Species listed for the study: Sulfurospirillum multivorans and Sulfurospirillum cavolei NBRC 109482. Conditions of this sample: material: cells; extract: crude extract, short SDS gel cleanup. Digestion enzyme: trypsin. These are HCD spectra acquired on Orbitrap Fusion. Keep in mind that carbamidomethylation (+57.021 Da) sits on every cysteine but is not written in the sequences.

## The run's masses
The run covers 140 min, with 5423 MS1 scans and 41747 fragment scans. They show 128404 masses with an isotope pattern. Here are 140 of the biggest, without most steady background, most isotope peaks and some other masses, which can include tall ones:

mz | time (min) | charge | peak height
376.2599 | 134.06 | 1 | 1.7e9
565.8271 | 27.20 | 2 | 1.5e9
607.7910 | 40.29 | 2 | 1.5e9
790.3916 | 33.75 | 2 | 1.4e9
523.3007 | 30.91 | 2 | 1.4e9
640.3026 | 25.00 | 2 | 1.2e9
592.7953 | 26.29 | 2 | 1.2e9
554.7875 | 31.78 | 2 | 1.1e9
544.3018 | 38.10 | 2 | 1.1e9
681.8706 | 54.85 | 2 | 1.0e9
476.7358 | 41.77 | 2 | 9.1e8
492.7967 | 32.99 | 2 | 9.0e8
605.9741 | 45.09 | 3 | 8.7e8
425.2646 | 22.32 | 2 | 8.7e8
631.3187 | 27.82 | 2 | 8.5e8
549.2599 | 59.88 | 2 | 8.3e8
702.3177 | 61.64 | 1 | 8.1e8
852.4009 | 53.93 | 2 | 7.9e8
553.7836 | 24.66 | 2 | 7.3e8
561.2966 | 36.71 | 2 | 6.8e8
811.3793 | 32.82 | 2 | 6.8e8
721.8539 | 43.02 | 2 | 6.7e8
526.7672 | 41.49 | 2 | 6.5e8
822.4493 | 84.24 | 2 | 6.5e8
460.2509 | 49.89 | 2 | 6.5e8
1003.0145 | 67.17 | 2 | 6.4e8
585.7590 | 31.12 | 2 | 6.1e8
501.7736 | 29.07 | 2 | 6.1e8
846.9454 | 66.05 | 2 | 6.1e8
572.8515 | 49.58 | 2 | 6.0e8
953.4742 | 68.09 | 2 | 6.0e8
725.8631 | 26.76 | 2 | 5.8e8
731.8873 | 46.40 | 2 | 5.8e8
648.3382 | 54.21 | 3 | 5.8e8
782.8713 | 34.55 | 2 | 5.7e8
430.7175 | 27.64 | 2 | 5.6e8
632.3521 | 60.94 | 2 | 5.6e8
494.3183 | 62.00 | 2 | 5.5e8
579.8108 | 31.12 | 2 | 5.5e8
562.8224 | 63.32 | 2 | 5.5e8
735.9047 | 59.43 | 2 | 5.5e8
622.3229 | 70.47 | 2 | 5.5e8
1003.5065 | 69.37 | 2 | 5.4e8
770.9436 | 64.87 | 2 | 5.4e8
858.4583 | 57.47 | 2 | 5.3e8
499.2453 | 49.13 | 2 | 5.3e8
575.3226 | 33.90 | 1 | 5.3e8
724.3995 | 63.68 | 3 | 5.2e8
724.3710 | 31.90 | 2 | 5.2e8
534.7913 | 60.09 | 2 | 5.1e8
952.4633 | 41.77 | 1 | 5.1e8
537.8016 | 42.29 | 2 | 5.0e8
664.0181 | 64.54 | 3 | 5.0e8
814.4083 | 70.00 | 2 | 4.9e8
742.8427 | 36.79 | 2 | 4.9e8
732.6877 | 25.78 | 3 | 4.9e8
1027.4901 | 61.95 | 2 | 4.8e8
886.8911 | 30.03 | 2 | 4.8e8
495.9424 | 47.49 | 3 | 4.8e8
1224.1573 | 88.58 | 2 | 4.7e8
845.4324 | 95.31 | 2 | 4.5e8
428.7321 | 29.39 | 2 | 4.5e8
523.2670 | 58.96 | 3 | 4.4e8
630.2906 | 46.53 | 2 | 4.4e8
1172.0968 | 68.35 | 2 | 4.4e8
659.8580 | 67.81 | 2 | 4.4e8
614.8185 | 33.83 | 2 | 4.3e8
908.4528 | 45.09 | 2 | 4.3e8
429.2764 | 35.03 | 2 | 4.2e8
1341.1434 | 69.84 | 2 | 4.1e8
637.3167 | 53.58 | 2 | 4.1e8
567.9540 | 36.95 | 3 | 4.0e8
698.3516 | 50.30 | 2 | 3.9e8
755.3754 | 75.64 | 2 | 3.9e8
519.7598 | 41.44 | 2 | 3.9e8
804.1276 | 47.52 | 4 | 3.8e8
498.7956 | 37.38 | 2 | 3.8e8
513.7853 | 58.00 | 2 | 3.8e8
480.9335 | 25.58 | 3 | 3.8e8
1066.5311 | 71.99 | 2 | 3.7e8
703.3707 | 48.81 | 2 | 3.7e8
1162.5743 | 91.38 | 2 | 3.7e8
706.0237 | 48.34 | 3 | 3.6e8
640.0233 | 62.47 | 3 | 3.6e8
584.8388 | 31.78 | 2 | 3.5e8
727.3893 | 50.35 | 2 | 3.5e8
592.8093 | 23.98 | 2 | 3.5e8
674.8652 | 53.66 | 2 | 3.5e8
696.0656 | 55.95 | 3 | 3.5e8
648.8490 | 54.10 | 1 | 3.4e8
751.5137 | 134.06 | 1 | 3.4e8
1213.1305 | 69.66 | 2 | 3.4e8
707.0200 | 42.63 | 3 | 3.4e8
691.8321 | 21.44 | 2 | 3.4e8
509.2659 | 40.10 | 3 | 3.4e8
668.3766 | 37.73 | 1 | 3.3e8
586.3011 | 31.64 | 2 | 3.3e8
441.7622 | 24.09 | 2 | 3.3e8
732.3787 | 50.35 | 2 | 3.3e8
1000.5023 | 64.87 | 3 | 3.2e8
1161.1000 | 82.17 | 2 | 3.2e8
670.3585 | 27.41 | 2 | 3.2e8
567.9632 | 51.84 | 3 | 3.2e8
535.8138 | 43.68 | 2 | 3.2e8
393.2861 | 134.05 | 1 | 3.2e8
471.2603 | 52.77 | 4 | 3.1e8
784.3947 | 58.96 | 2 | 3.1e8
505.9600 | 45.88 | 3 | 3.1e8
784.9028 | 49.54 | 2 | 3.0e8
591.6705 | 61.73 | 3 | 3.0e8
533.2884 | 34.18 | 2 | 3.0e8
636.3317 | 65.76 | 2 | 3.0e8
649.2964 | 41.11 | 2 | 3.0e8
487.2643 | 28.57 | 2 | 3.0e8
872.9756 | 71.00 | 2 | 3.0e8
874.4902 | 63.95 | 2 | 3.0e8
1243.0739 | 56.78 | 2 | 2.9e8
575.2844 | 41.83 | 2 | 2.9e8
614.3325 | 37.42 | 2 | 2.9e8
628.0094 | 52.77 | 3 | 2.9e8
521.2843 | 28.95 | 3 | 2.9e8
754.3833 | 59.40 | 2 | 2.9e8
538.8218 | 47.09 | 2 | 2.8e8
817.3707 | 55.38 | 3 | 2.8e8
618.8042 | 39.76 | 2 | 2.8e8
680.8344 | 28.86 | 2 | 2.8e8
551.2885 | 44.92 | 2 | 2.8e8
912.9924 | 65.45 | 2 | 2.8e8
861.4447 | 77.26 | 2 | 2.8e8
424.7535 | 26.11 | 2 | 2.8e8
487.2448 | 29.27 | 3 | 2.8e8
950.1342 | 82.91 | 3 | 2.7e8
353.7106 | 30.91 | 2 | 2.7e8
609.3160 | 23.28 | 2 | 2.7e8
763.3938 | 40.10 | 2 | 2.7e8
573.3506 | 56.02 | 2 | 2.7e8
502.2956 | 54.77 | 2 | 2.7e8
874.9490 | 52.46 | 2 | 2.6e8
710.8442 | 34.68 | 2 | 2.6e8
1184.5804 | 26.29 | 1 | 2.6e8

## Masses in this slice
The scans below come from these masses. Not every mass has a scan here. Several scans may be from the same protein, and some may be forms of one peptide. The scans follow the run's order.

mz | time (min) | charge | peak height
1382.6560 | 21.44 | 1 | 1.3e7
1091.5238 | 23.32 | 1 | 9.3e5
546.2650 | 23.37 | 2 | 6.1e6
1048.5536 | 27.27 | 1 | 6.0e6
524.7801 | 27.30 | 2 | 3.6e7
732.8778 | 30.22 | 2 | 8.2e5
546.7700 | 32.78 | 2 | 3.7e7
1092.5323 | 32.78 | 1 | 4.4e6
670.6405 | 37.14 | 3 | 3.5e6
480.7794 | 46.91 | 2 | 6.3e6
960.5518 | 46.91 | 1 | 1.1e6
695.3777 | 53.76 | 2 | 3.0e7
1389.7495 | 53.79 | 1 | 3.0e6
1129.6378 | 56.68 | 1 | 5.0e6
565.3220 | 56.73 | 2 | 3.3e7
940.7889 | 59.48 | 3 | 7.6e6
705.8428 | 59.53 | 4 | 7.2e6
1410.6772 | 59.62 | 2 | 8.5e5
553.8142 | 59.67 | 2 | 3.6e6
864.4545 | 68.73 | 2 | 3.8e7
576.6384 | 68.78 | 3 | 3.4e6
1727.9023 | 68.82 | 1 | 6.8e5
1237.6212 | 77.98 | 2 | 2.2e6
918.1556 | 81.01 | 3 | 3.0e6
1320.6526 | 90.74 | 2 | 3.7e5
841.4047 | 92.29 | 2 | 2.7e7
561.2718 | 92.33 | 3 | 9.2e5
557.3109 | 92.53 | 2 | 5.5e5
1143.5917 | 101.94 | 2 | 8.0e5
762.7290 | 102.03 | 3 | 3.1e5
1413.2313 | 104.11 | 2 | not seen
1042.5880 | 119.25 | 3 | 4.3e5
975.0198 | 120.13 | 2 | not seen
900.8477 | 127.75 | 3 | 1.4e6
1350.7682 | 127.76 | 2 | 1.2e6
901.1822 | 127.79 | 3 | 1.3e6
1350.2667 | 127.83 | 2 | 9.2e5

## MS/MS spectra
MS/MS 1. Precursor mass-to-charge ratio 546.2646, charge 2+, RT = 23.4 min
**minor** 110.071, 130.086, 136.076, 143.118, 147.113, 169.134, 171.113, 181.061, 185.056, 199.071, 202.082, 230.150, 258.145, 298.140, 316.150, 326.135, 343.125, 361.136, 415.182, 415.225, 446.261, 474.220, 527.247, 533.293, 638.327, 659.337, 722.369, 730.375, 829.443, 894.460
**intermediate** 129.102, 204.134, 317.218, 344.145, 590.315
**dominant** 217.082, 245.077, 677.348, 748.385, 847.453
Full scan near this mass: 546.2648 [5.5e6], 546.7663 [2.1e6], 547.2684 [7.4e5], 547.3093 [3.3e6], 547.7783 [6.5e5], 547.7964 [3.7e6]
Top hit: DEVASGSELGK 0.99
From: Adenylate kinase (adk, A0AA86AKX4)
Labelled peaks:
* 245.077 = b2
* 748.385 = y8
* 677.348 = y7
* 217.082 = a2
* 847.453 = y9
* 344.145 = b3
* 590.315 = y6
* 317.218 = y3
* 129.102 = y1-18
* 204.134 = y2
* 147.113 = y1
* 730.375 = y8-18
* 171.113 = int VA
* 143.118 = int VA-28
* 415.182 = b4
* 533.293 = y5
* 258.145 = y5-18^2
* 316.150 = a3
* 130.086 = y1-17
* 446.261 = y4
* 659.337 = y7-18
* 326.135 = b3-18
* 361.136 = int SGSE
* 829.443 = y9-18
* 415.225 = y9-18^2

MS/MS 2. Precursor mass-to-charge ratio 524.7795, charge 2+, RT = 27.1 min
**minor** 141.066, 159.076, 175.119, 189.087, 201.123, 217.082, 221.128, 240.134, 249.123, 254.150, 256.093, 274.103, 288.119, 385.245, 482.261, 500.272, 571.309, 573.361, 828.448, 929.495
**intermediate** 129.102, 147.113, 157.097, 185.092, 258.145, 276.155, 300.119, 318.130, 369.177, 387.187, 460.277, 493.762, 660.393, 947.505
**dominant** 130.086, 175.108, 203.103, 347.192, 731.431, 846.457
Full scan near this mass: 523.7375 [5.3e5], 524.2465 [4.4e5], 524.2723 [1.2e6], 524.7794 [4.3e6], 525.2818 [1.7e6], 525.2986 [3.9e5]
Top hit: TTDASLIAEK 0.99
From: Adenylate kinase (adk, A0AA86AKX4)
Labelled peaks:
* 846.457 = y8
* 175.108 = a2
* 130.086 = y1-17
* 203.103 = b2
* 731.431 = y7
* 347.192 = y3
* 660.393 = y6
* 460.277 = y4
* 276.155 = y2
* 185.092 = b2-18
* 147.113 = y1
* 947.505 = y9
* 300.119 = b3-18
* 129.102 = y1-18
* 258.145 = y2-18
* 387.187 = int DASL
* 318.130 = b3
* 573.361 = y5
* 159.076 = int AS
* 217.082 = int TD
* 256.093 = int DAS-18
* 274.103 = int DAS
* 828.448 = y8-18
* 189.087 = int TD-28
* 201.123 = int SL
* 141.066 = int AS-18
* 385.245 = int ASLI
* 288.119 = int TDA
* 929.495 = y9-18

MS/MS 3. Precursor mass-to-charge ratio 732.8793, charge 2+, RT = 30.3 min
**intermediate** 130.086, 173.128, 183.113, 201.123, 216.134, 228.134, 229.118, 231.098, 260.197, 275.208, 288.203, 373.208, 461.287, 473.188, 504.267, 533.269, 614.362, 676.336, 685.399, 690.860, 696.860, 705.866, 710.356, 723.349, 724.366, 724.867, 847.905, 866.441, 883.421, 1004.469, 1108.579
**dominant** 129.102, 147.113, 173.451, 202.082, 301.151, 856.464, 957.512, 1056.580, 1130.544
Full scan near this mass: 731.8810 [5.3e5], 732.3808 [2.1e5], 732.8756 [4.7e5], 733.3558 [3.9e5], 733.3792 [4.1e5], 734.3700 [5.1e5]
Top hit: LNENKFEEWKK 0.99
From: Uncharacterized protein (SMUL_1513, A0AA86DY38)
Labelled peaks:
* 129.102 = y1-18
* 147.113 = y1
* 866.441 = y6
* 676.336 = y10^2
* 228.134 = b2
* 275.208 = y2
* 461.287 = y3
* 1004.469 = b8
* 724.867 = parent-17^2 13C
* 130.086 = y1-17
* 724.366 = parent-17^2
* 1108.579 = y8

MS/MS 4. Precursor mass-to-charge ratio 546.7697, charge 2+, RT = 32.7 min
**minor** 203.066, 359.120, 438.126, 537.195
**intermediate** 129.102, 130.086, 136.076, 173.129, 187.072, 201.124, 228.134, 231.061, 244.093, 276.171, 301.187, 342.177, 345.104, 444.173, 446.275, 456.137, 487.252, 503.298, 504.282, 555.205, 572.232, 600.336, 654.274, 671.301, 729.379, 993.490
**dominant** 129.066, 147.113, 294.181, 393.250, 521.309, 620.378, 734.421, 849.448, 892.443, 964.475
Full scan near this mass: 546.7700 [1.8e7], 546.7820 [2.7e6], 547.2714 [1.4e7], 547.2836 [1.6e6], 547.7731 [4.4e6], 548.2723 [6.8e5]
Top hit: GADDNVQVFK 0.99
From: Adenylate kinase (adk, A0AA86AKX4)
Labelled peaks:
* 964.475 = y8
* 294.181 = y2
* 129.066 = b2
* 147.113 = y1
* 521.309 = y4
* 849.448 = y7
* 393.250 = y3
* 734.421 = y6
* 620.378 = y5
* 244.093 = b3
* 129.102 = y1-18
* 504.282 = y4-17
* 555.205 = b6-17
* 130.086 = y1-17
* 456.137 = b5-17
* 572.232 = b6
* 345.104 = int DDN
* 444.173 = int DDNV
* 503.298 = y4-18
* 228.134 = int VQ
* 231.061 = int DD
* 276.171 = y2-18
* 187.072 = int AD
* 342.177 = int NVQ
* 359.120 = b4
* 203.066 = int DD-28
Likely co-fragmented peptide: VTYELGEGPK (2+, m/z 546.78): b2 201.124, y3 301.187, y5 487.252, y6 600.336, y7 729.379, y8 892.443, y9 993.490

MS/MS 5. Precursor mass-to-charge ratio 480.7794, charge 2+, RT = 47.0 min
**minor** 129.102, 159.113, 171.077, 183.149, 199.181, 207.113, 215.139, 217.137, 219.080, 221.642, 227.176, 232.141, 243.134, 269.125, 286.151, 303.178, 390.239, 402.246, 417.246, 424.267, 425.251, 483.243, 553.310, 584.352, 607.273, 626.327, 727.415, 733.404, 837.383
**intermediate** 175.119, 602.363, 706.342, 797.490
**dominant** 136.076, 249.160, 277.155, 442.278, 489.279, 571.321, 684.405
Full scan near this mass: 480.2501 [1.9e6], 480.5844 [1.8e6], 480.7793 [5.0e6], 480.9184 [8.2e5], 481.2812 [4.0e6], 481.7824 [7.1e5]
Top hit: YLLEPIGR 0.99
From: mannose-1-phosphate guanylyltransferase (xanB, A0AA86DYX2)
Labelled peaks:
* 684.405 = y6
* 249.160 = a2
* 442.278 = y4
* 136.076 = immonium Y
* 277.155 = b2
* 571.321 = y5
* 175.119 = y1
* 797.490 = y7
* 243.134 = int LE
* 425.251 = y4-17
* 221.642 = y4^2
* 553.310 = y5-18
* 215.139 = int LE-28
* 199.181 = int LL-28
* 390.239 = b3
* 232.141 = y2
* 227.176 = int LL
* 424.267 = y4-18

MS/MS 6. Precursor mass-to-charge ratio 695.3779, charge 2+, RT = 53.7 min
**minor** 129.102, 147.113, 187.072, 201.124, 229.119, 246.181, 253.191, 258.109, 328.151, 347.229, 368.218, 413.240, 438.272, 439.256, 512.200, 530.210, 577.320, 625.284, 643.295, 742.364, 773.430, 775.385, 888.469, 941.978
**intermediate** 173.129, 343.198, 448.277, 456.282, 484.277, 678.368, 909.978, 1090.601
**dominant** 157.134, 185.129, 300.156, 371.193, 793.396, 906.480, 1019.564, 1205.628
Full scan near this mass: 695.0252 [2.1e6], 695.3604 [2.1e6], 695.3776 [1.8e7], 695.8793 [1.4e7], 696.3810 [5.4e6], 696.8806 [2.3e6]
Top hit: ALDAILDTETTVK 0.99
From: Adenylate kinase (adk, A0AA86AKX4)
Labelled peaks:
* 906.480 = y8
* 300.156 = b3
* 371.193 = b4
* 157.134 = a2
* 793.396 = y7
* 185.129 = b2
* 1019.564 = y9
* 1205.628 = y11
* 173.129 = int TV-28
* 678.368 = y6
* 1090.601 = y10
* 484.277 = b5
* 343.198 = a4
* 448.277 = y4
* 456.282 = a5
* 347.229 = y3
* 413.240 = int LDAI
* 129.102 = y1-18
* 888.469 = y8-18
* 201.124 = int TV
* 229.119 = int LD
* 147.113 = y1
* 577.320 = y5
* 187.072 = int DA
* 246.181 = y2
* 775.385 = y7-18

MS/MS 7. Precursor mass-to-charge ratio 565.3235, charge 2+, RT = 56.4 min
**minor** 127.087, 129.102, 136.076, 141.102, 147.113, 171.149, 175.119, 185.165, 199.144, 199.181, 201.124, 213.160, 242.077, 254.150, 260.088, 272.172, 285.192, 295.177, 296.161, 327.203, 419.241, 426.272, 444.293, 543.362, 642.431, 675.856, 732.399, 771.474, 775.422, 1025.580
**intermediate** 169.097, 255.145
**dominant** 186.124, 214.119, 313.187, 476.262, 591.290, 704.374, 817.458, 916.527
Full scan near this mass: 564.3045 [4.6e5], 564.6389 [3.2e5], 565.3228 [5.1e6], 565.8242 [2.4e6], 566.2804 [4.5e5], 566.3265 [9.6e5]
Top hit: NVVLIDGFPR 0.99
From: Adenylate kinase (adk, A0AA86AKX4)
Labelled peaks:
* 186.124 = a2
* 916.527 = y8
* 817.458 = y7
* 214.119 = b2
* 476.262 = y4
* 704.374 = y6
* 313.187 = b3
* 591.290 = y5
* 255.145 = y2-17
* 185.165 = int VL-28
* 272.172 = y2
* 213.160 = int VL
* 426.272 = b4
* 175.119 = y1
* 296.161 = b3-17
* 285.192 = a3
* 295.177 = b3-18
* 419.241 = y3
* 171.149 = int VV-28
* 199.144 = int VV

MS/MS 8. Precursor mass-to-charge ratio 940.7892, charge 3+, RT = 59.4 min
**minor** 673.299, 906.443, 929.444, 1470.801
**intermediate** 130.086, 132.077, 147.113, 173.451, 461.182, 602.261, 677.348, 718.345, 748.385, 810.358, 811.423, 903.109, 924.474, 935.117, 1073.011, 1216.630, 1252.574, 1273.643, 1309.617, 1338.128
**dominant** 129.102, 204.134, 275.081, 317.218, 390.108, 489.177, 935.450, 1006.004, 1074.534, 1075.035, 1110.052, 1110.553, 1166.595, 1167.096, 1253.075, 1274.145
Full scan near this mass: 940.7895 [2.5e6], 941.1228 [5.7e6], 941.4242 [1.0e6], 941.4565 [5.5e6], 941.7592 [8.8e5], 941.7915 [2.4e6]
Compared with scan 1, the neutral mass is about 1728.83 Da heavier. The peaks in common include that scan's y1, y2, y3, y7 and y8.
Top hit: NCDVIAHYSTGELLRDEVASGSELGK 0.90
From: Adenylate kinase (adk, A0AA86AKX4)
Labelled peaks:
* 1110.553 = y21^2 13C
* 1075.035 = y20^2 13C
* 390.108 = b3
* 1167.096 = y22^2 13C
* 489.177 = b4
* 935.450 = parent-17^3 13C
* 1110.052 = y21^2
* 1074.534 = y20^2
* 204.134 = y2
* 275.081 = b2
* 1006.004 = y19^2
* 1253.075 = b23^2 13C
* 1166.595 = y22^2
* 1274.145 = y24^2 13C
* 317.218 = y3
* 129.102 = y1-18
* 935.117 = parent-17^3
* 924.474 = y18^2
* 147.113 = y1
* 1252.574 = b23^2
* 461.182 = a4
* 810.358 = b7
* 602.261 = b5
* 1273.643 = y24^2
* 677.348 = y7
* 130.086 = y1-17
* 748.385 = y8
* 673.299 = b6

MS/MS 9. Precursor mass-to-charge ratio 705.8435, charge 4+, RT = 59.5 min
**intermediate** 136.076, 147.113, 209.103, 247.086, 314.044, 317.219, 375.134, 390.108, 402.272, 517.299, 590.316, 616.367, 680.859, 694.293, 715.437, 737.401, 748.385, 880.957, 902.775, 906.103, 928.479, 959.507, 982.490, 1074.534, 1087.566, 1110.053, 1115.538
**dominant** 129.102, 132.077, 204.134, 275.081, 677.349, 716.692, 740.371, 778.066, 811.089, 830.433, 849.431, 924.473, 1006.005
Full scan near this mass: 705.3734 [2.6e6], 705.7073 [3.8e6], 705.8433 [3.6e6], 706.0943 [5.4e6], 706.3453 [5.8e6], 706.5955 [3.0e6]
Same neutral mass as scan 8, in a different charge state and at about the same time. The peaks in common include that scan's y2, y3, y7, y8, y18^2, y19^2, y20^2 and y21^2.
Top hit: NCDVIAHYSTGELLRDEVASGSELGK 0.99
From: Adenylate kinase (adk, A0AA86AKX4)
Labelled peaks:
* 849.431 = y24^3
* 1006.005 = y19^2
* 924.473 = y18^2
* 129.102 = y1-18
* 275.081 = b2
* 716.692 = y20^3
* 811.089 = y23^3
* 778.066 = y22^3
* 740.371 = y21^3
* 830.433 = y16^2
* 204.134 = y2
* 677.349 = y7
* 880.957 = y17^2
* 1074.534 = y20^2
* 748.385 = y8
* 317.219 = y3
* 1110.053 = y21^2
* 902.775 = y25^3
* 147.113 = y1
* 590.316 = y6
* 390.108 = b3
* 737.401 = y14^2
* 209.103 = int AH
* 136.076 = immonium Y
* 247.086 = a2
* 680.859 = y13^2
* 375.134 = int CDV

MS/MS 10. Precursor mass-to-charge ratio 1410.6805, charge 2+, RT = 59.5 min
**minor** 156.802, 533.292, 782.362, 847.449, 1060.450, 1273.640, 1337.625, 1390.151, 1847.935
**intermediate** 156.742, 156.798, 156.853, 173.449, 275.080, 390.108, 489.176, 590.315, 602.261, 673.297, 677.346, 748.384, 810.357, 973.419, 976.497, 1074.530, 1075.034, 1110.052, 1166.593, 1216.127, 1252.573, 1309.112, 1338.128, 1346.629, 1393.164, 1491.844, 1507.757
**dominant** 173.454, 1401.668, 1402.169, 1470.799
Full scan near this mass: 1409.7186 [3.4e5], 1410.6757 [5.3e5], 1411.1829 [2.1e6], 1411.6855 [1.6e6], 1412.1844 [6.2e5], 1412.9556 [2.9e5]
Same neutral mass as scan 8, at another charge and at about the same time. The peaks in common include that scan's b7, b23^2, y7, y8, y20^2, y21^2, y22^2 and y24^2.
Top hit: NCDVIAHYSTGELLRDEVASGSELGK 0.99
From: Adenylate kinase (adk, A0AA86AKX4)
Labelled peaks:
* 1402.169 = parent-17^2
* 1401.668 = parent-18^2
* 1216.127 = y23^2
* 1075.034 = y20^2 13C
* 489.176 = b4
* 390.108 = b3
* 810.357 = b7
* 1110.052 = y21^2
* 677.346 = y7
* 973.419 = b8
* 1309.112 = b24^2
* 1338.128 = b25^2 13C
* 1166.593 = y22^2
* 1074.530 = y20^2
* 1252.573 = b23^2
* 748.384 = y8
* 602.261 = b5
* 976.497 = y10
* 590.315 = y6
* 673.297 = b6
* 275.080 = b2
* 1337.625 = b25^2
* 782.362 = a7
* 1847.935 = y18
* 1273.640 = y24^2
* 847.449 = y9
* 1060.450 = b9
* 533.292 = y5

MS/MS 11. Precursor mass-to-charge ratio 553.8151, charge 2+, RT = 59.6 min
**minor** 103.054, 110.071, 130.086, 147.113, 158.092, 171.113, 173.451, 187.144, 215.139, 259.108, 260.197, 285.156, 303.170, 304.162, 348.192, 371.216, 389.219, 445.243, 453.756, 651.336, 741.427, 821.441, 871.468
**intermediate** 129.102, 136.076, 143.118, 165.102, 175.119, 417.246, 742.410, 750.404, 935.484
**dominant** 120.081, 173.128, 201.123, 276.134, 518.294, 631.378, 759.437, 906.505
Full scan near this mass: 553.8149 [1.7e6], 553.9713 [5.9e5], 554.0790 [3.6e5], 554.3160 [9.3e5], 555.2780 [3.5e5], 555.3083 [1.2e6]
Top hit: SLFQLTIER 0.99
From: mannose-1-phosphate guanylyltransferase (xanB, A0AA86DYX2)
Labelled peaks:
* 631.378 = y5
* 173.128 = a2
* 906.505 = y7
* 759.437 = y6
* 518.294 = y4
* 120.081 = immonium F
* 276.134 = int FQ
* 201.123 = b2
* 742.410 = y6-17
* 175.119 = y1
* 417.246 = y3
* 304.162 = y2
* 348.192 = b3
* 371.216 = y6-18^2
* 445.243 = y7-17^2
* 187.144 = int LT-28
* 453.756 = y7^2
* 389.219 = int LFQ
* 741.427 = y6-18
* 215.139 = int LT
* 158.092 = y1-17

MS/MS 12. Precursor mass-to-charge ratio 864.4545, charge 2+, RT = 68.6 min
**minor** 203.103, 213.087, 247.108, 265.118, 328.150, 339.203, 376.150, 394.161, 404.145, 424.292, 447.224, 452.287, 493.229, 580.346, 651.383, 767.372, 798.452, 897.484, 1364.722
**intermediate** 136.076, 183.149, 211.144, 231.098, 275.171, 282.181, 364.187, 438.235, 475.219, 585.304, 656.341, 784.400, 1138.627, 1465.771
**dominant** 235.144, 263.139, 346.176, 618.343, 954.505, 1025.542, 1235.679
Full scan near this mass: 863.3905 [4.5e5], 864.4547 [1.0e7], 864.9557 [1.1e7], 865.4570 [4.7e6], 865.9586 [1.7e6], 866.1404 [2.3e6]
Top hit: VYTEPLAGIQAFYGAK 0.99
From: Adenylate kinase (adk, A0AA86AKX4)
Labelled peaks:
* 1235.679 = y12
* 235.144 = a2
* 263.139 = b2
* 954.505 = y9
* 1025.542 = y10
* 618.343 = y12^2
* 346.176 = b3-18
* 136.076 = immonium Y
* 364.187 = b3
* 784.400 = y7
* 183.149 = int PL-28
* 475.219 = b4-18
* 656.341 = y6
* 231.098 = int TE
* 211.144 = int PL
* 438.235 = y4
* 585.304 = y5
* 1138.627 = y11
* 282.181 = int PLA
* 1465.771 = y14
* 275.171 = y3
* 247.108 = int YT-18
* 897.484 = y8
* 376.150 = int YTE-18
* 203.103 = int TE-28
* 1364.722 = y13
* 213.087 = int TE-18
* 452.287 = int PLAGI
* 265.118 = int YT
* 339.203 = int PLAG
* 493.229 = b4
* 580.346 = int PLAGIQ
* 767.372 = y7-17
* 328.150 = int TEP
* 394.161 = int YTE

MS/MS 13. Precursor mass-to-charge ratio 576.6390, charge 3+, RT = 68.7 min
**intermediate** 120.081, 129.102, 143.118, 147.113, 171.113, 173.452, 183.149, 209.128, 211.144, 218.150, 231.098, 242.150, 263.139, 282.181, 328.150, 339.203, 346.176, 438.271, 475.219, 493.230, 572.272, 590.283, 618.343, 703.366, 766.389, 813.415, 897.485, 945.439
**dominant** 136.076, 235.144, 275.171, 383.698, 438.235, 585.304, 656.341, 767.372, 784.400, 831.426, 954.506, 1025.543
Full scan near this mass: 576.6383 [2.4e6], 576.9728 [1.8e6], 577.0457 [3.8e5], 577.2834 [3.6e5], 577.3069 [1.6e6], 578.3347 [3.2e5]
Same neutral mass as scan 12, at another charge and at about the same time. The peaks in common include that scan's y4, y5, y6, y7, y8, y9, y10 and y12^2.
Top hit: VYTEPLAGIQAFYGAK 0.99
From: Adenylate kinase (adk, A0AA86AKX4)
Labelled peaks:
* 656.341 = y6
* 784.400 = y7
* 136.076 = immonium Y
* 235.144 = a2
* 767.372 = y7-17
* 438.235 = y4
* 585.304 = y5
* 275.171 = y3
* 954.506 = y9
* 1025.543 = y10
* 831.426 = b8
* 183.149 = int PL-28
* 813.415 = b8-18
* 143.118 = int GI-28
* 263.139 = b2
* 147.113 = y1
* 211.144 = int PL
* 129.102 = y1-18
* 120.081 = immonium F
* 282.181 = int PLA
* 618.343 = y12^2
* 339.203 = int PLAG
* 328.150 = int TEP
* 703.366 = b6
* 475.219 = b4-18
* 493.230 = b4
* 572.272 = b5-18
* 218.150 = y2
* 231.098 = int TE
* 590.283 = b5
* 242.150 = int IQ
* 346.176 = b3-18
* 171.113 = int GI
* 897.485 = y8

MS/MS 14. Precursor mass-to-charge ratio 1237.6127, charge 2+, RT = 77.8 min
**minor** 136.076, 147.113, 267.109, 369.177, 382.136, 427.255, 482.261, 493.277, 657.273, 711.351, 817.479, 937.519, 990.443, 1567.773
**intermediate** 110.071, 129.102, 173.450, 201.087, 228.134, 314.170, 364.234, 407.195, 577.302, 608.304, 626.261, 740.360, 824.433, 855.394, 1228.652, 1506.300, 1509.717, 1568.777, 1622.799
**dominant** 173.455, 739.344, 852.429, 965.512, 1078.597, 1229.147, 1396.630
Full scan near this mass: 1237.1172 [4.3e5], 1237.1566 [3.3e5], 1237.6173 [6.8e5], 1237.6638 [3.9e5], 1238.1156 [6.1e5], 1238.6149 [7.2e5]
Top hit: ILHEDMLLIPEDSIDYAVMEK 0.99
From: mannose-1-phosphate guanylyltransferase (xanB, A0AA86DYX2)
Labelled peaks:
* 1396.630 = y12
* 965.512 = b8
* 852.429 = b7
* 1078.597 = b9
* 739.344 = b6
* 608.304 = b5
* 1509.717 = y13
* 364.234 = b3
* 407.195 = y3
* 110.071 = immonium H
* 740.360 = y6
* 824.433 = a7
* 577.302 = y5
* 129.102 = y1-18
* 855.394 = y7
* 1622.799 = y14
* 147.113 = y1
* 136.076 = immonium Y
* 657.273 = int PEDSID
* 493.277 = b4
* 267.109 = int HE
* 382.136 = int HED
* 937.519 = a8
* 711.351 = a6

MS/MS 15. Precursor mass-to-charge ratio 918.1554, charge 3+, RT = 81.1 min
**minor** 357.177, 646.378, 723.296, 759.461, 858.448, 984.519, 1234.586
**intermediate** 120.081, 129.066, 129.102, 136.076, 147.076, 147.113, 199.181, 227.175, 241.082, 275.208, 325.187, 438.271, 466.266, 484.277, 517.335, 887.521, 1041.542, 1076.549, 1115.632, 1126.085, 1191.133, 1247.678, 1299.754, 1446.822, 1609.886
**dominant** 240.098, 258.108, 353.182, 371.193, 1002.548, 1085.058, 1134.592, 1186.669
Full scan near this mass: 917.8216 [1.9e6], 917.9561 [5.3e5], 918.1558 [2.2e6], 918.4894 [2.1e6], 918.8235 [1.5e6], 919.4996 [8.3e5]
Top hit: EQLIVSNTEQYFLALDQLEELKK at M+1 0.99
From: mannose-1-phosphate guanylyltransferase (xanB, A0AA86DYX2)
Labelled peaks:
* 353.182 = b3-18
* 258.108 = b2
* 240.098 = b2-18
* 371.193 = b3
* 1186.669 = y10
* 1085.058 = y18^2
* 1134.592 = y19^2
* 1002.548 = y8
* 1115.632 = y9
* 466.266 = b4-18
* 1299.754 = y11
* 1446.822 = y12
* 1191.133 = y20^2
* 120.081 = immonium F
* 129.102 = y1-18
* 199.181 = int LI-28
* 887.521 = y7
* 136.076 = immonium Y
* 1609.886 = y13
* 517.335 = y4
* 241.082 = b2-17
* 484.277 = b4
* 1126.085 = y19-17^2
* 1247.678 = y21^2
* 1076.549 = y18-17^2
* 275.208 = y2
* 227.175 = int LI
* 147.113 = y1
* 1041.542 = y17^2
* 646.378 = y5
* 984.519 = y16^2
* 759.461 = y6
* 357.177 = int LDQ

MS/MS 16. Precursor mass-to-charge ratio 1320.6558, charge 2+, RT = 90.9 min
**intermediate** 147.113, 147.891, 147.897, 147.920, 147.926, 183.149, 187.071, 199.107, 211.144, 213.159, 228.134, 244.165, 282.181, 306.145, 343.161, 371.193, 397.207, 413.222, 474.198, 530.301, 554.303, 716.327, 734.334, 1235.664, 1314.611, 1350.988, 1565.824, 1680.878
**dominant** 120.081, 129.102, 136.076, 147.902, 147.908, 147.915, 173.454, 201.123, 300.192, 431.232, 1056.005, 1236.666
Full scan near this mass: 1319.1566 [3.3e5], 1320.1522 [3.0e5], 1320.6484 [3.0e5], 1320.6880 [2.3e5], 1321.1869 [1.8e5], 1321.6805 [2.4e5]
Top hit: not identified

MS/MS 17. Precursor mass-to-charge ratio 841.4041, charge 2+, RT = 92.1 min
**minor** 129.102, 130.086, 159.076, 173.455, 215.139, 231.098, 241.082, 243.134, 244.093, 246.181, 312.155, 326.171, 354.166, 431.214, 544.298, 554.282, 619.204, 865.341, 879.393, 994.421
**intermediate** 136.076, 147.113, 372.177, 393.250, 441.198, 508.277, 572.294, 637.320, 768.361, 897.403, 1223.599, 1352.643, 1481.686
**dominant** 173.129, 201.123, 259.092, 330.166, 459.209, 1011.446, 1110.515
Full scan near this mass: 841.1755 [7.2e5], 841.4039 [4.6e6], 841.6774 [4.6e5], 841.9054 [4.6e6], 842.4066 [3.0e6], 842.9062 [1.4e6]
Top hit: SIEEIVNEMEDFVK 0.99
From: Adenylate kinase (adk, A0AA86AKX4)
Labelled peaks:
* 173.129 = a2
* 1110.515 = y9
* 1011.446 = y8
* 459.209 = b4
* 201.123 = b2
* 259.092 = int EE
* 330.166 = b3
* 1223.599 = y10
* 768.361 = y6
* 372.177 = int IEE
* 508.277 = y4
* 897.403 = y7
* 1352.643 = y11
* 441.198 = b4-18
* 147.113 = y1
* 1481.686 = y12
* 393.250 = y3
* 637.320 = y5
* 572.294 = b5
* 354.166 = int IEE-18
* 241.082 = int EE-18
* 544.298 = a5
* 129.102 = y1-18
* 243.134 = int IE
* 554.282 = b5-18
* 431.214 = a4
* 246.181 = y2
* 130.086 = y1-17
* 994.421 = y8-17
* 312.155 = b3-18
* 231.098 = int EE-28
* 215.139 = int IE-28
* 879.393 = y7-18
* 244.093 = int NE

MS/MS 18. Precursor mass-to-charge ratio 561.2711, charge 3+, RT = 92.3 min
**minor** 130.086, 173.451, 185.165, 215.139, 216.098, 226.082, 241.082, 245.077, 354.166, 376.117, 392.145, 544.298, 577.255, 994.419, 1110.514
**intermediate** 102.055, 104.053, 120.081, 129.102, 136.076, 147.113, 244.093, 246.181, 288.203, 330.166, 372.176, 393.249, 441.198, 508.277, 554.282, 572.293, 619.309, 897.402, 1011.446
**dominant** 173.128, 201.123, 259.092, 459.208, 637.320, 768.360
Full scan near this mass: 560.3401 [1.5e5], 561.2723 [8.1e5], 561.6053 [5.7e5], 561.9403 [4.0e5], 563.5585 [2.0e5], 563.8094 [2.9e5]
The same neutral mass as scan 17, at another charge and at about the same time. Shared peaks include scan 17's y2, y3, y4, y5, y6, y7, y8 and y9.
Top hit: SIEEIVNEMEDFVK 0.99
From: Adenylate kinase (adk, A0AA86AKX4)
Labelled peaks:
* 173.128 = a2
* 637.320 = y5
* 459.208 = b4
* 768.360 = y6
* 259.092 = int EE
* 201.123 = b2
* 1011.446 = y8
* 508.277 = y4
* 147.113 = y1
* 372.176 = int IEE
* 120.081 = immonium F
* 897.402 = y7
* 572.293 = b5
* 330.166 = b3
* 393.249 = y3
* 246.181 = y2
* 554.282 = b5-18
* 441.198 = b4-18
* 102.055 = immonium E
* 619.309 = y5-18
* 244.093 = int NE
* 129.102 = y1-18
* 104.053 = immonium M
* 544.298 = a5
* 392.145 = int EDF
* 354.166 = int IEE-18
* 130.086 = y1-17
* 1110.514 = y9
* 376.117 = int MED
* 994.419 = y8-17
* 241.082 = int EE-18
* 245.077 = int ED
* 216.098 = int NE-28
* 226.082 = int NE-18

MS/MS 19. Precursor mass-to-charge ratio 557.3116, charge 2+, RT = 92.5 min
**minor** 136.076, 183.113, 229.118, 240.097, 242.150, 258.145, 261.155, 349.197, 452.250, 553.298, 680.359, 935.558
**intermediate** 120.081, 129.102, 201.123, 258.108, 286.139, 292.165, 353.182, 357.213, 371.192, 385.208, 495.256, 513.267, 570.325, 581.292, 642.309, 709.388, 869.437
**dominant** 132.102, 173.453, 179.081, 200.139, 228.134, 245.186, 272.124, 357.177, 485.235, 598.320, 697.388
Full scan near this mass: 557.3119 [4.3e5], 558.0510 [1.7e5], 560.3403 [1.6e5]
Top hit: NLEQIVGDIL 0.99
From: GGDEF & EAL domain-containing protein (SMUL_0004, A0AA86AKR1)
Labelled peaks:
* 132.102 = y1
* 598.320 = b5
* 485.235 = b4
* 228.134 = b2
* 272.124 = int VGD
* 200.139 = a2
* 357.177 = b3
* 245.186 = y2
* 697.388 = b6
* 869.437 = b8
* 371.192 = int LEQ
* 581.292 = b5-17
* 258.108 = int EQ
* 201.123 = int DI-28
* 286.139 = int GDI
* 385.208 = int IVGD
* 570.325 = a5
* 353.182 = int LEQ-18
* 242.150 = int QI
* 680.359 = b6-17
* 240.097 = int EQ-18
* 229.118 = int DI

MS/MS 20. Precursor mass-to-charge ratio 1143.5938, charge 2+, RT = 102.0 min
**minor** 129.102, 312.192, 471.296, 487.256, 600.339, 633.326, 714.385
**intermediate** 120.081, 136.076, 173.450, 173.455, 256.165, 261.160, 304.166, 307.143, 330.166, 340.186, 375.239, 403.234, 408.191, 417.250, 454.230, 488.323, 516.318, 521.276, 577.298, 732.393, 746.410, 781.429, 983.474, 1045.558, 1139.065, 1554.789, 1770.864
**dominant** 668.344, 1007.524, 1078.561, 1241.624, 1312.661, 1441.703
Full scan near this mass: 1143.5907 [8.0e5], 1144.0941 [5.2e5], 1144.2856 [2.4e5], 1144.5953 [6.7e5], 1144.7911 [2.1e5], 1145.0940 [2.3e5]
Top hit: VGVFLSELEAYAPEIFLTCK 0.99
From: mannose-1-phosphate guanylyltransferase (xanB, A0AA86DYX2)
Labelled peaks:
* 1007.524 = y8
* 1078.561 = y9
* 1241.624 = y10
* 1312.661 = y11
* 1441.703 = y12
* 668.344 = y5
* 417.250 = int GVFL
* 521.276 = y4
* 256.165 = b3
* 408.191 = y3
* 304.166 = int GVF
* 1554.789 = y13
* 120.081 = immonium F
* 488.323 = a5
* 136.076 = immonium Y
* 1770.864 = y15
* 307.143 = y2
* 516.318 = b5
* 375.239 = a4
* 732.393 = b7
* 403.234 = b4
* 781.429 = y6
* 340.186 = int PEI
* 330.166 = int LSE
* 1045.558 = b10
* 261.160 = int FL
* 714.385 = b7-18
* 600.339 = int PEIFL
* 487.256 = int PEIF
* 129.102 = a2

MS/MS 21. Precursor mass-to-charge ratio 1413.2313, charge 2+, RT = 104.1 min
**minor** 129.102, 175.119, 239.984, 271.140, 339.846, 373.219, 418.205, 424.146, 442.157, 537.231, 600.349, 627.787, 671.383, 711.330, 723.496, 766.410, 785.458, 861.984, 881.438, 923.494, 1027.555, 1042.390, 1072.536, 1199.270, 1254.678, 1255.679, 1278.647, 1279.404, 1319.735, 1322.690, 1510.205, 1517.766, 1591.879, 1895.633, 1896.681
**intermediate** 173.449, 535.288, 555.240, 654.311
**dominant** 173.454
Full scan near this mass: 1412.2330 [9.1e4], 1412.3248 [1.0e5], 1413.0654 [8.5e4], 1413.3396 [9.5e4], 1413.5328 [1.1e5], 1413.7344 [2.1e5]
Top hit: KINDRENTAVIFLHVNN(deam)LSDINER 0.20 or KINDRENTAVIFLHVN(deam)NLSDINER 0.20 or KIN(deam)DRENTAVIFLHVNNLSDINER 0.15 or anything else 0.45
From: GGDEF & EAL domain-containing protein (SMUL_0004, A0AA86AKR1), if the peptide is right
Labelled peaks under the best match:
* 175.119 = y1
* 418.205 = y3
* 1255.679 = b11 13C
* 1254.678 = b11

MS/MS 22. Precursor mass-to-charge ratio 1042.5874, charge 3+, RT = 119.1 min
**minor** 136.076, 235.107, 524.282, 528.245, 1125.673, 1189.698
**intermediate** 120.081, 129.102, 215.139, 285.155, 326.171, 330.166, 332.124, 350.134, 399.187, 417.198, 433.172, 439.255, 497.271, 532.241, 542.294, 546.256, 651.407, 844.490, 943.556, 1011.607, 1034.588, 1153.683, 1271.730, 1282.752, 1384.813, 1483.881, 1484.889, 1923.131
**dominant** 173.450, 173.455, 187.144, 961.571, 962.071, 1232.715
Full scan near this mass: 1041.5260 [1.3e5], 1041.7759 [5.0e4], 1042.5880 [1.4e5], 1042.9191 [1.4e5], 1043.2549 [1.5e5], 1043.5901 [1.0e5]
Top hit: TIDSFVSAGNLVPLDIVINTIVSAIKNSPK 0.90
From: Adenylate kinase (adk, A0AA86AKX4)
Labelled peaks:
* 961.571 = y18^2
* 187.144 = a2
* 285.155 = int GNL
* 439.255 = int PLDI
* 1271.730 = y12
* 326.171 = int PLD
* 215.139 = b2
* 1384.813 = y13
* 943.556 = y9
* 330.166 = b3
* 546.256 = b5-18
* 332.124 = int DSF-18
* 844.490 = y8
* 1484.889 = y14 13C
* 120.081 = immonium F
* 399.187 = b4-18
* 417.198 = b4
* 129.102 = y1-18
* 1483.881 = y14
* 350.134 = int DSF
* 651.407 = int PLDIVI

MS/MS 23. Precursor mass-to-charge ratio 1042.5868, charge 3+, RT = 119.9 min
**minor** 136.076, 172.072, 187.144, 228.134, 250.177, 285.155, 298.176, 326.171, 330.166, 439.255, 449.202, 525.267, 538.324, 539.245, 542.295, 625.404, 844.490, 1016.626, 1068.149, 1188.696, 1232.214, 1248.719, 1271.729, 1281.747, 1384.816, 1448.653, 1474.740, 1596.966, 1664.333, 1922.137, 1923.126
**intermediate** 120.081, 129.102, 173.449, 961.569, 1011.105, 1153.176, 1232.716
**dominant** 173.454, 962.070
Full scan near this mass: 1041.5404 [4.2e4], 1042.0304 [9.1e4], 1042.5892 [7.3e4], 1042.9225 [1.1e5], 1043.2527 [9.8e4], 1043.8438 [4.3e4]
The same precursor as scan 22. Recurring here: that scan's b3, y8, y12, y13 and y18^2.
Top hit: TIDSFVSAGNLVPLDIVINTIVSAIKNSPK 0.90
From: Adenylate kinase (adk, A0AA86AKX4)
Labelled peaks:
* 962.070 = y18^2 13C
* 961.569 = y18^2
* 1011.105 = y19^2
* 1232.716 = y24^2 13C
* 129.102 = y1-18
* 120.081 = immonium F
* 1153.176 = y22^2
* 1923.126 = y18 13C
* 187.144 = a2
* 1232.214 = y24^2
* 1271.729 = y12
* 1922.137 = y18
* 538.324 = int PLDIV
* 326.171 = int PLD
* 285.155 = int GNL
* 1384.816 = y13
* 1188.696 = y23^2
* 439.255 = int PLDI
* 449.202 = int DSFV
* 330.166 = b3
* 1281.747 = y25^2
* 1596.966 = y15
* 844.490 = y8

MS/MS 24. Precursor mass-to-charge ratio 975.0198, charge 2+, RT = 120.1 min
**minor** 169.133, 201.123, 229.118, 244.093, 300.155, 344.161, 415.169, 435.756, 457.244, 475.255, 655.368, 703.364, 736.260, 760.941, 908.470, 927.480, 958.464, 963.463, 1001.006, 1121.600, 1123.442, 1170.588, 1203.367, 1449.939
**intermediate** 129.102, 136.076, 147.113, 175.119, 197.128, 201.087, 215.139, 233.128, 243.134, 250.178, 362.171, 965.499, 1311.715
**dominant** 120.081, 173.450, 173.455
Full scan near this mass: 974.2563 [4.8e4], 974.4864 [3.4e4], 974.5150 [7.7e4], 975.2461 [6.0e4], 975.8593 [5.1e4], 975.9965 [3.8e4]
Top hit: LGASGAVVSLFIADKGDNSK 0.55 or PYTLYAGNLFSAQVLYK at M+1 0.15 or anything else 0.30
Different peptides fit this precursor.
From: Acriflavin resistance protein (CFH80_00785, A0A2D3W9X4), if the peptide is right
Labelled peaks under the best match:
* 120.081 = immonium F
* 129.102 = y1-18
* 147.113 = y1
* 457.244 = b6
* 655.368 = b8

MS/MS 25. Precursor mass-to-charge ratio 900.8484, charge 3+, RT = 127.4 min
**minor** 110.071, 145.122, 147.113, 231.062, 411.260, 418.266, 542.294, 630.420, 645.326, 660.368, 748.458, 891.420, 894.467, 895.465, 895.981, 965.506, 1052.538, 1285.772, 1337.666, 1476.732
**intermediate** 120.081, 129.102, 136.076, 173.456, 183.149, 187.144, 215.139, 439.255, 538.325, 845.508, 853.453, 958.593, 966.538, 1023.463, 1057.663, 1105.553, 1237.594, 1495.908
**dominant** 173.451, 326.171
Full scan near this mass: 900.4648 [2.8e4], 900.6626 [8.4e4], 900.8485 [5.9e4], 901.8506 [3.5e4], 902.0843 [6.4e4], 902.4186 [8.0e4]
Top hit: TIDSFVSAGNLVPLDIVINTIVSAIK at M+1 0.90
From: Adenylate kinase (adk, A0AA86AKX4)
Labelled peaks:
* 326.171 = int PLD
* 1495.908 = y14
* 958.593 = y9
* 129.102 = y1-18
* 1057.663 = y10
* 187.144 = a2
* 1105.553 = b11
* 845.508 = y8
* 439.255 = int PLDI
* 215.139 = b2
* 538.325 = int PLDIV
* 120.081 = immonium F
* 147.113 = y1
* 748.458 = y14^2
* 418.266 = y4
* 1285.772 = y12
* 645.326 = b6-18
* 630.420 = y6

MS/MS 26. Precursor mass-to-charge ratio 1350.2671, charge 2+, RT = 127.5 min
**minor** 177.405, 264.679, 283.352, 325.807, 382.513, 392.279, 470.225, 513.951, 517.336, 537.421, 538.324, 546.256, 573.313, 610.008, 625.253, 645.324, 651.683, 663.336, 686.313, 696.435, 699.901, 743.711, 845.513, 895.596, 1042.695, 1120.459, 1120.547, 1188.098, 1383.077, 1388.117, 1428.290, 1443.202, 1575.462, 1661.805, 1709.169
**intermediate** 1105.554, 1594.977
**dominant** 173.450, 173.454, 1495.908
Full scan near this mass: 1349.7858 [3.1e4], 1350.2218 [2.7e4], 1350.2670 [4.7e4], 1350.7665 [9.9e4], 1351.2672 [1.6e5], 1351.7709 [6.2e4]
Top hit: TIDSFVSAGNLVPLDIVINTIVSAIK 0.60 or anything else 0.40
From: Adenylate kinase (adk, A0AA86AKX4), if the peptide is right
Labelled peaks:
* 1495.908 = y14
* 1105.554 = b11
* 1594.977 = y15
* 546.256 = b5-18
* 663.336 = b6
* 517.336 = y5
* 645.324 = b6-18
* 845.513 = y8
* 538.324 = int PLDIV

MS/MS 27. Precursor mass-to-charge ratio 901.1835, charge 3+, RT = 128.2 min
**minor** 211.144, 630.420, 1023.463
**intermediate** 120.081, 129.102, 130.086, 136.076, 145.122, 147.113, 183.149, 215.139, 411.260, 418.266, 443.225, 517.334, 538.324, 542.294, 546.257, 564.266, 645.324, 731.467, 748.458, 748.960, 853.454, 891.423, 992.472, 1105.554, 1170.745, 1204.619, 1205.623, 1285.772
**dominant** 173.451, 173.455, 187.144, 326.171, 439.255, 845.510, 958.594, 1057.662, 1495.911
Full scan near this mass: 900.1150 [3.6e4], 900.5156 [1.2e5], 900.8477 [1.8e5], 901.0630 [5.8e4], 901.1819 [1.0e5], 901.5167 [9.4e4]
Top hit: TIDSFVSAGNLVPLDIVINTIVSAIK at M+2 0.99
From: Adenylate kinase (adk, A0AA86AKX4)
Labelled peaks:
* 326.171 = int PLD
* 1495.911 = y14
* 958.594 = y9
* 1057.662 = y10
* 187.144 = a2
* 845.510 = y8
* 439.255 = int PLDI
* 215.139 = b2
* 748.960 = y14^2 13C
* 418.266 = y4
* 183.149 = int PL-28
* 538.324 = int PLDIV
* 1105.554 = b11
* 748.458 = y14^2
* 1285.772 = y12
* 129.102 = y1-18
* 992.472 = b10
* 517.334 = y5
* 731.467 = y7
* 120.081 = immonium F
* 147.113 = y1
* 546.257 = b5-18
* 1205.623 = b12 13C
* 130.086 = y1-17
* 1204.619 = b12
* 645.324 = b6-18
* 1170.745 = y11
* 564.266 = b5
* 630.420 = y6
* 211.144 = int PL

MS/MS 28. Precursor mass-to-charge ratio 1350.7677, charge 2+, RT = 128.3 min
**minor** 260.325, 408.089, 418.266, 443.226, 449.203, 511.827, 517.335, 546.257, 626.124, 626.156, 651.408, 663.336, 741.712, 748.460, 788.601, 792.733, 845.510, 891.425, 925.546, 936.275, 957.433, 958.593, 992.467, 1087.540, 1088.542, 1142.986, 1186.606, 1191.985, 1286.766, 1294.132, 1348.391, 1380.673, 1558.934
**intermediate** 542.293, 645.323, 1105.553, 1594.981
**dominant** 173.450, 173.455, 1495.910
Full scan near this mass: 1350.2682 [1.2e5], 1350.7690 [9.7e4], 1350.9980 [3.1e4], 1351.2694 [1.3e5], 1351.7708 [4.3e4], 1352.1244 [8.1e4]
Top hit: TIDSFVSAGNLVPLDIVINTIVSAIK at M+1 0.90
From: Adenylate kinase (adk, A0AA86AKX4)
Labelled peaks:
* 1495.910 = y14
* 1594.981 = y15
* 1105.553 = b11
* 645.323 = b6-18
* 845.510 = y8
* 449.203 = int DSFV
* 958.593 = y9
* 517.335 = y5
* 651.408 = int PLDIVI
* 418.266 = y4
* 1186.606 = b12-18
* 546.257 = b5-18
* 1088.542 = b11-18 13C
* 748.460 = y14^2
* 1087.540 = b11-18
* 663.336 = b6
* 992.467 = b10

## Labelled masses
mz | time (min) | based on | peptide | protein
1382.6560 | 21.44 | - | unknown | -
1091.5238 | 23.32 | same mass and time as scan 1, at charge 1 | DEVASGSELGK | adk
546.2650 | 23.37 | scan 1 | DEVASGSELGK | adk
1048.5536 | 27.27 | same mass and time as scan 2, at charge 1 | TTDASLIAEK | adk
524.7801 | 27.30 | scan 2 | TTDASLIAEK | adk
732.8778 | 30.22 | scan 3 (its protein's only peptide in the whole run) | LNENKFEEWKK | Uncharacterized protein (A0AA86DY38) (rests on one peptide)
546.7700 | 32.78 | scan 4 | GADDNVQVFK | adk
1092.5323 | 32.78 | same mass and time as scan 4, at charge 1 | GADDNVQVFK | adk
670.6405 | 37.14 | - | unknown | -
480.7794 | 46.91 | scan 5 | YLLEPIGR | xanB
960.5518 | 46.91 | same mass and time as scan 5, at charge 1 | YLLEPIGR | xanB
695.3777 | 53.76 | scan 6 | ALDAILDTETTVK | adk
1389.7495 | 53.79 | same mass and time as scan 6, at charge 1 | ALDAILDTETTVK | adk
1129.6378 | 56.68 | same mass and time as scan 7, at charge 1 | NVVLIDGFPR | adk
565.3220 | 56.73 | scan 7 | NVVLIDGFPR | adk
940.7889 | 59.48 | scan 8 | NCDVIAHYSTGELLRDEVASGSELGK | adk
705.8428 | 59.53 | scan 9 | NCDVIAHYSTGELLRDEVASGSELGK | adk
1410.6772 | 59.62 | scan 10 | NCDVIAHYSTGELLRDEVASGSELGK | adk
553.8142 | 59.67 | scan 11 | SLFQLTIER | xanB
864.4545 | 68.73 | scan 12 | VYTEPLAGIQAFYGAK | adk
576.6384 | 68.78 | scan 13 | VYTEPLAGIQAFYGAK | adk
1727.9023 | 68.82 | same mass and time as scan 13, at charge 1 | VYTEPLAGIQAFYGAK | adk
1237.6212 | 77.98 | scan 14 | ILHEDMLLIPEDSIDYAVMEK | xanB
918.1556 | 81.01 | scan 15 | EQLIVSNTEQYFLALDQLEELKK at M+1 | xanB
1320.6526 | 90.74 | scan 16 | unknown | -
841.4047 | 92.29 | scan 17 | SIEEIVNEMEDFVK | adk
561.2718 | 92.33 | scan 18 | SIEEIVNEMEDFVK | adk
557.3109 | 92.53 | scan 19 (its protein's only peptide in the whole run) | NLEQIVGDIL | GGDEF & EAL domain-containing protein (A0AA86AKR1) (rests on one peptide)
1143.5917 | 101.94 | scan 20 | VGVFLSELEAYAPEIFLTCK | xanB
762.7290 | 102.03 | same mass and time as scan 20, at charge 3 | VGVFLSELEAYAPEIFLTCK | xanB
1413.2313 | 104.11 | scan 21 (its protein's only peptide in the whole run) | KINDRENTAVIFLHVNN(deam)LSDINER (only a guess) | GGDEF & EAL domain-containing protein (A0AA86AKR1), if the peptide is right (rests on one peptide)
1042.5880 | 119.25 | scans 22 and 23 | TIDSFVSAGNLVPLDIVINTIVSAIKNSPK | adk
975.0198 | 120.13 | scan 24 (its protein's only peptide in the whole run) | LGASGAVVSLFIADKGDNSK (uncertain) | Acriflavin resistance protein (A0A2D3W9X4), if the peptide is right (rests on one peptide)
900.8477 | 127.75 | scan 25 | TIDSFVSAGNLVPLDIVINTIVSAIK at M+1 | adk
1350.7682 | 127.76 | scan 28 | TIDSFVSAGNLVPLDIVINTIVSAIK at M+1 | adk
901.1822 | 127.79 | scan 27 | TIDSFVSAGNLVPLDIVINTIVSAIK at M+2 | adk
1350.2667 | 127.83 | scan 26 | TIDSFVSAGNLVPLDIVINTIVSAIK (uncertain) | adk, if the peptide is right

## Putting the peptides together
- Scans 1, 2, 4, 6, 7, 8, 9, 10, 12, 13, 17, 18, 22, 23, 25, 27 and 28: 10 peptides of Adenylate kinase (adk, A0AA86AKX4). These scans cover residues 16-91, 98-110, 134-143, 148-163 and 174-187 of its 190 residues. Scan 26 may belong here too.
- Scans 5, 11, 14, 15 and 20: 5 peptides of mannose-1-phosphate guanylyltransferase (xanB, A0AA86DYX2). These scans cover residues 34-42, 49-71, 76-83, 189-208 and 222-242 of its 443 residues.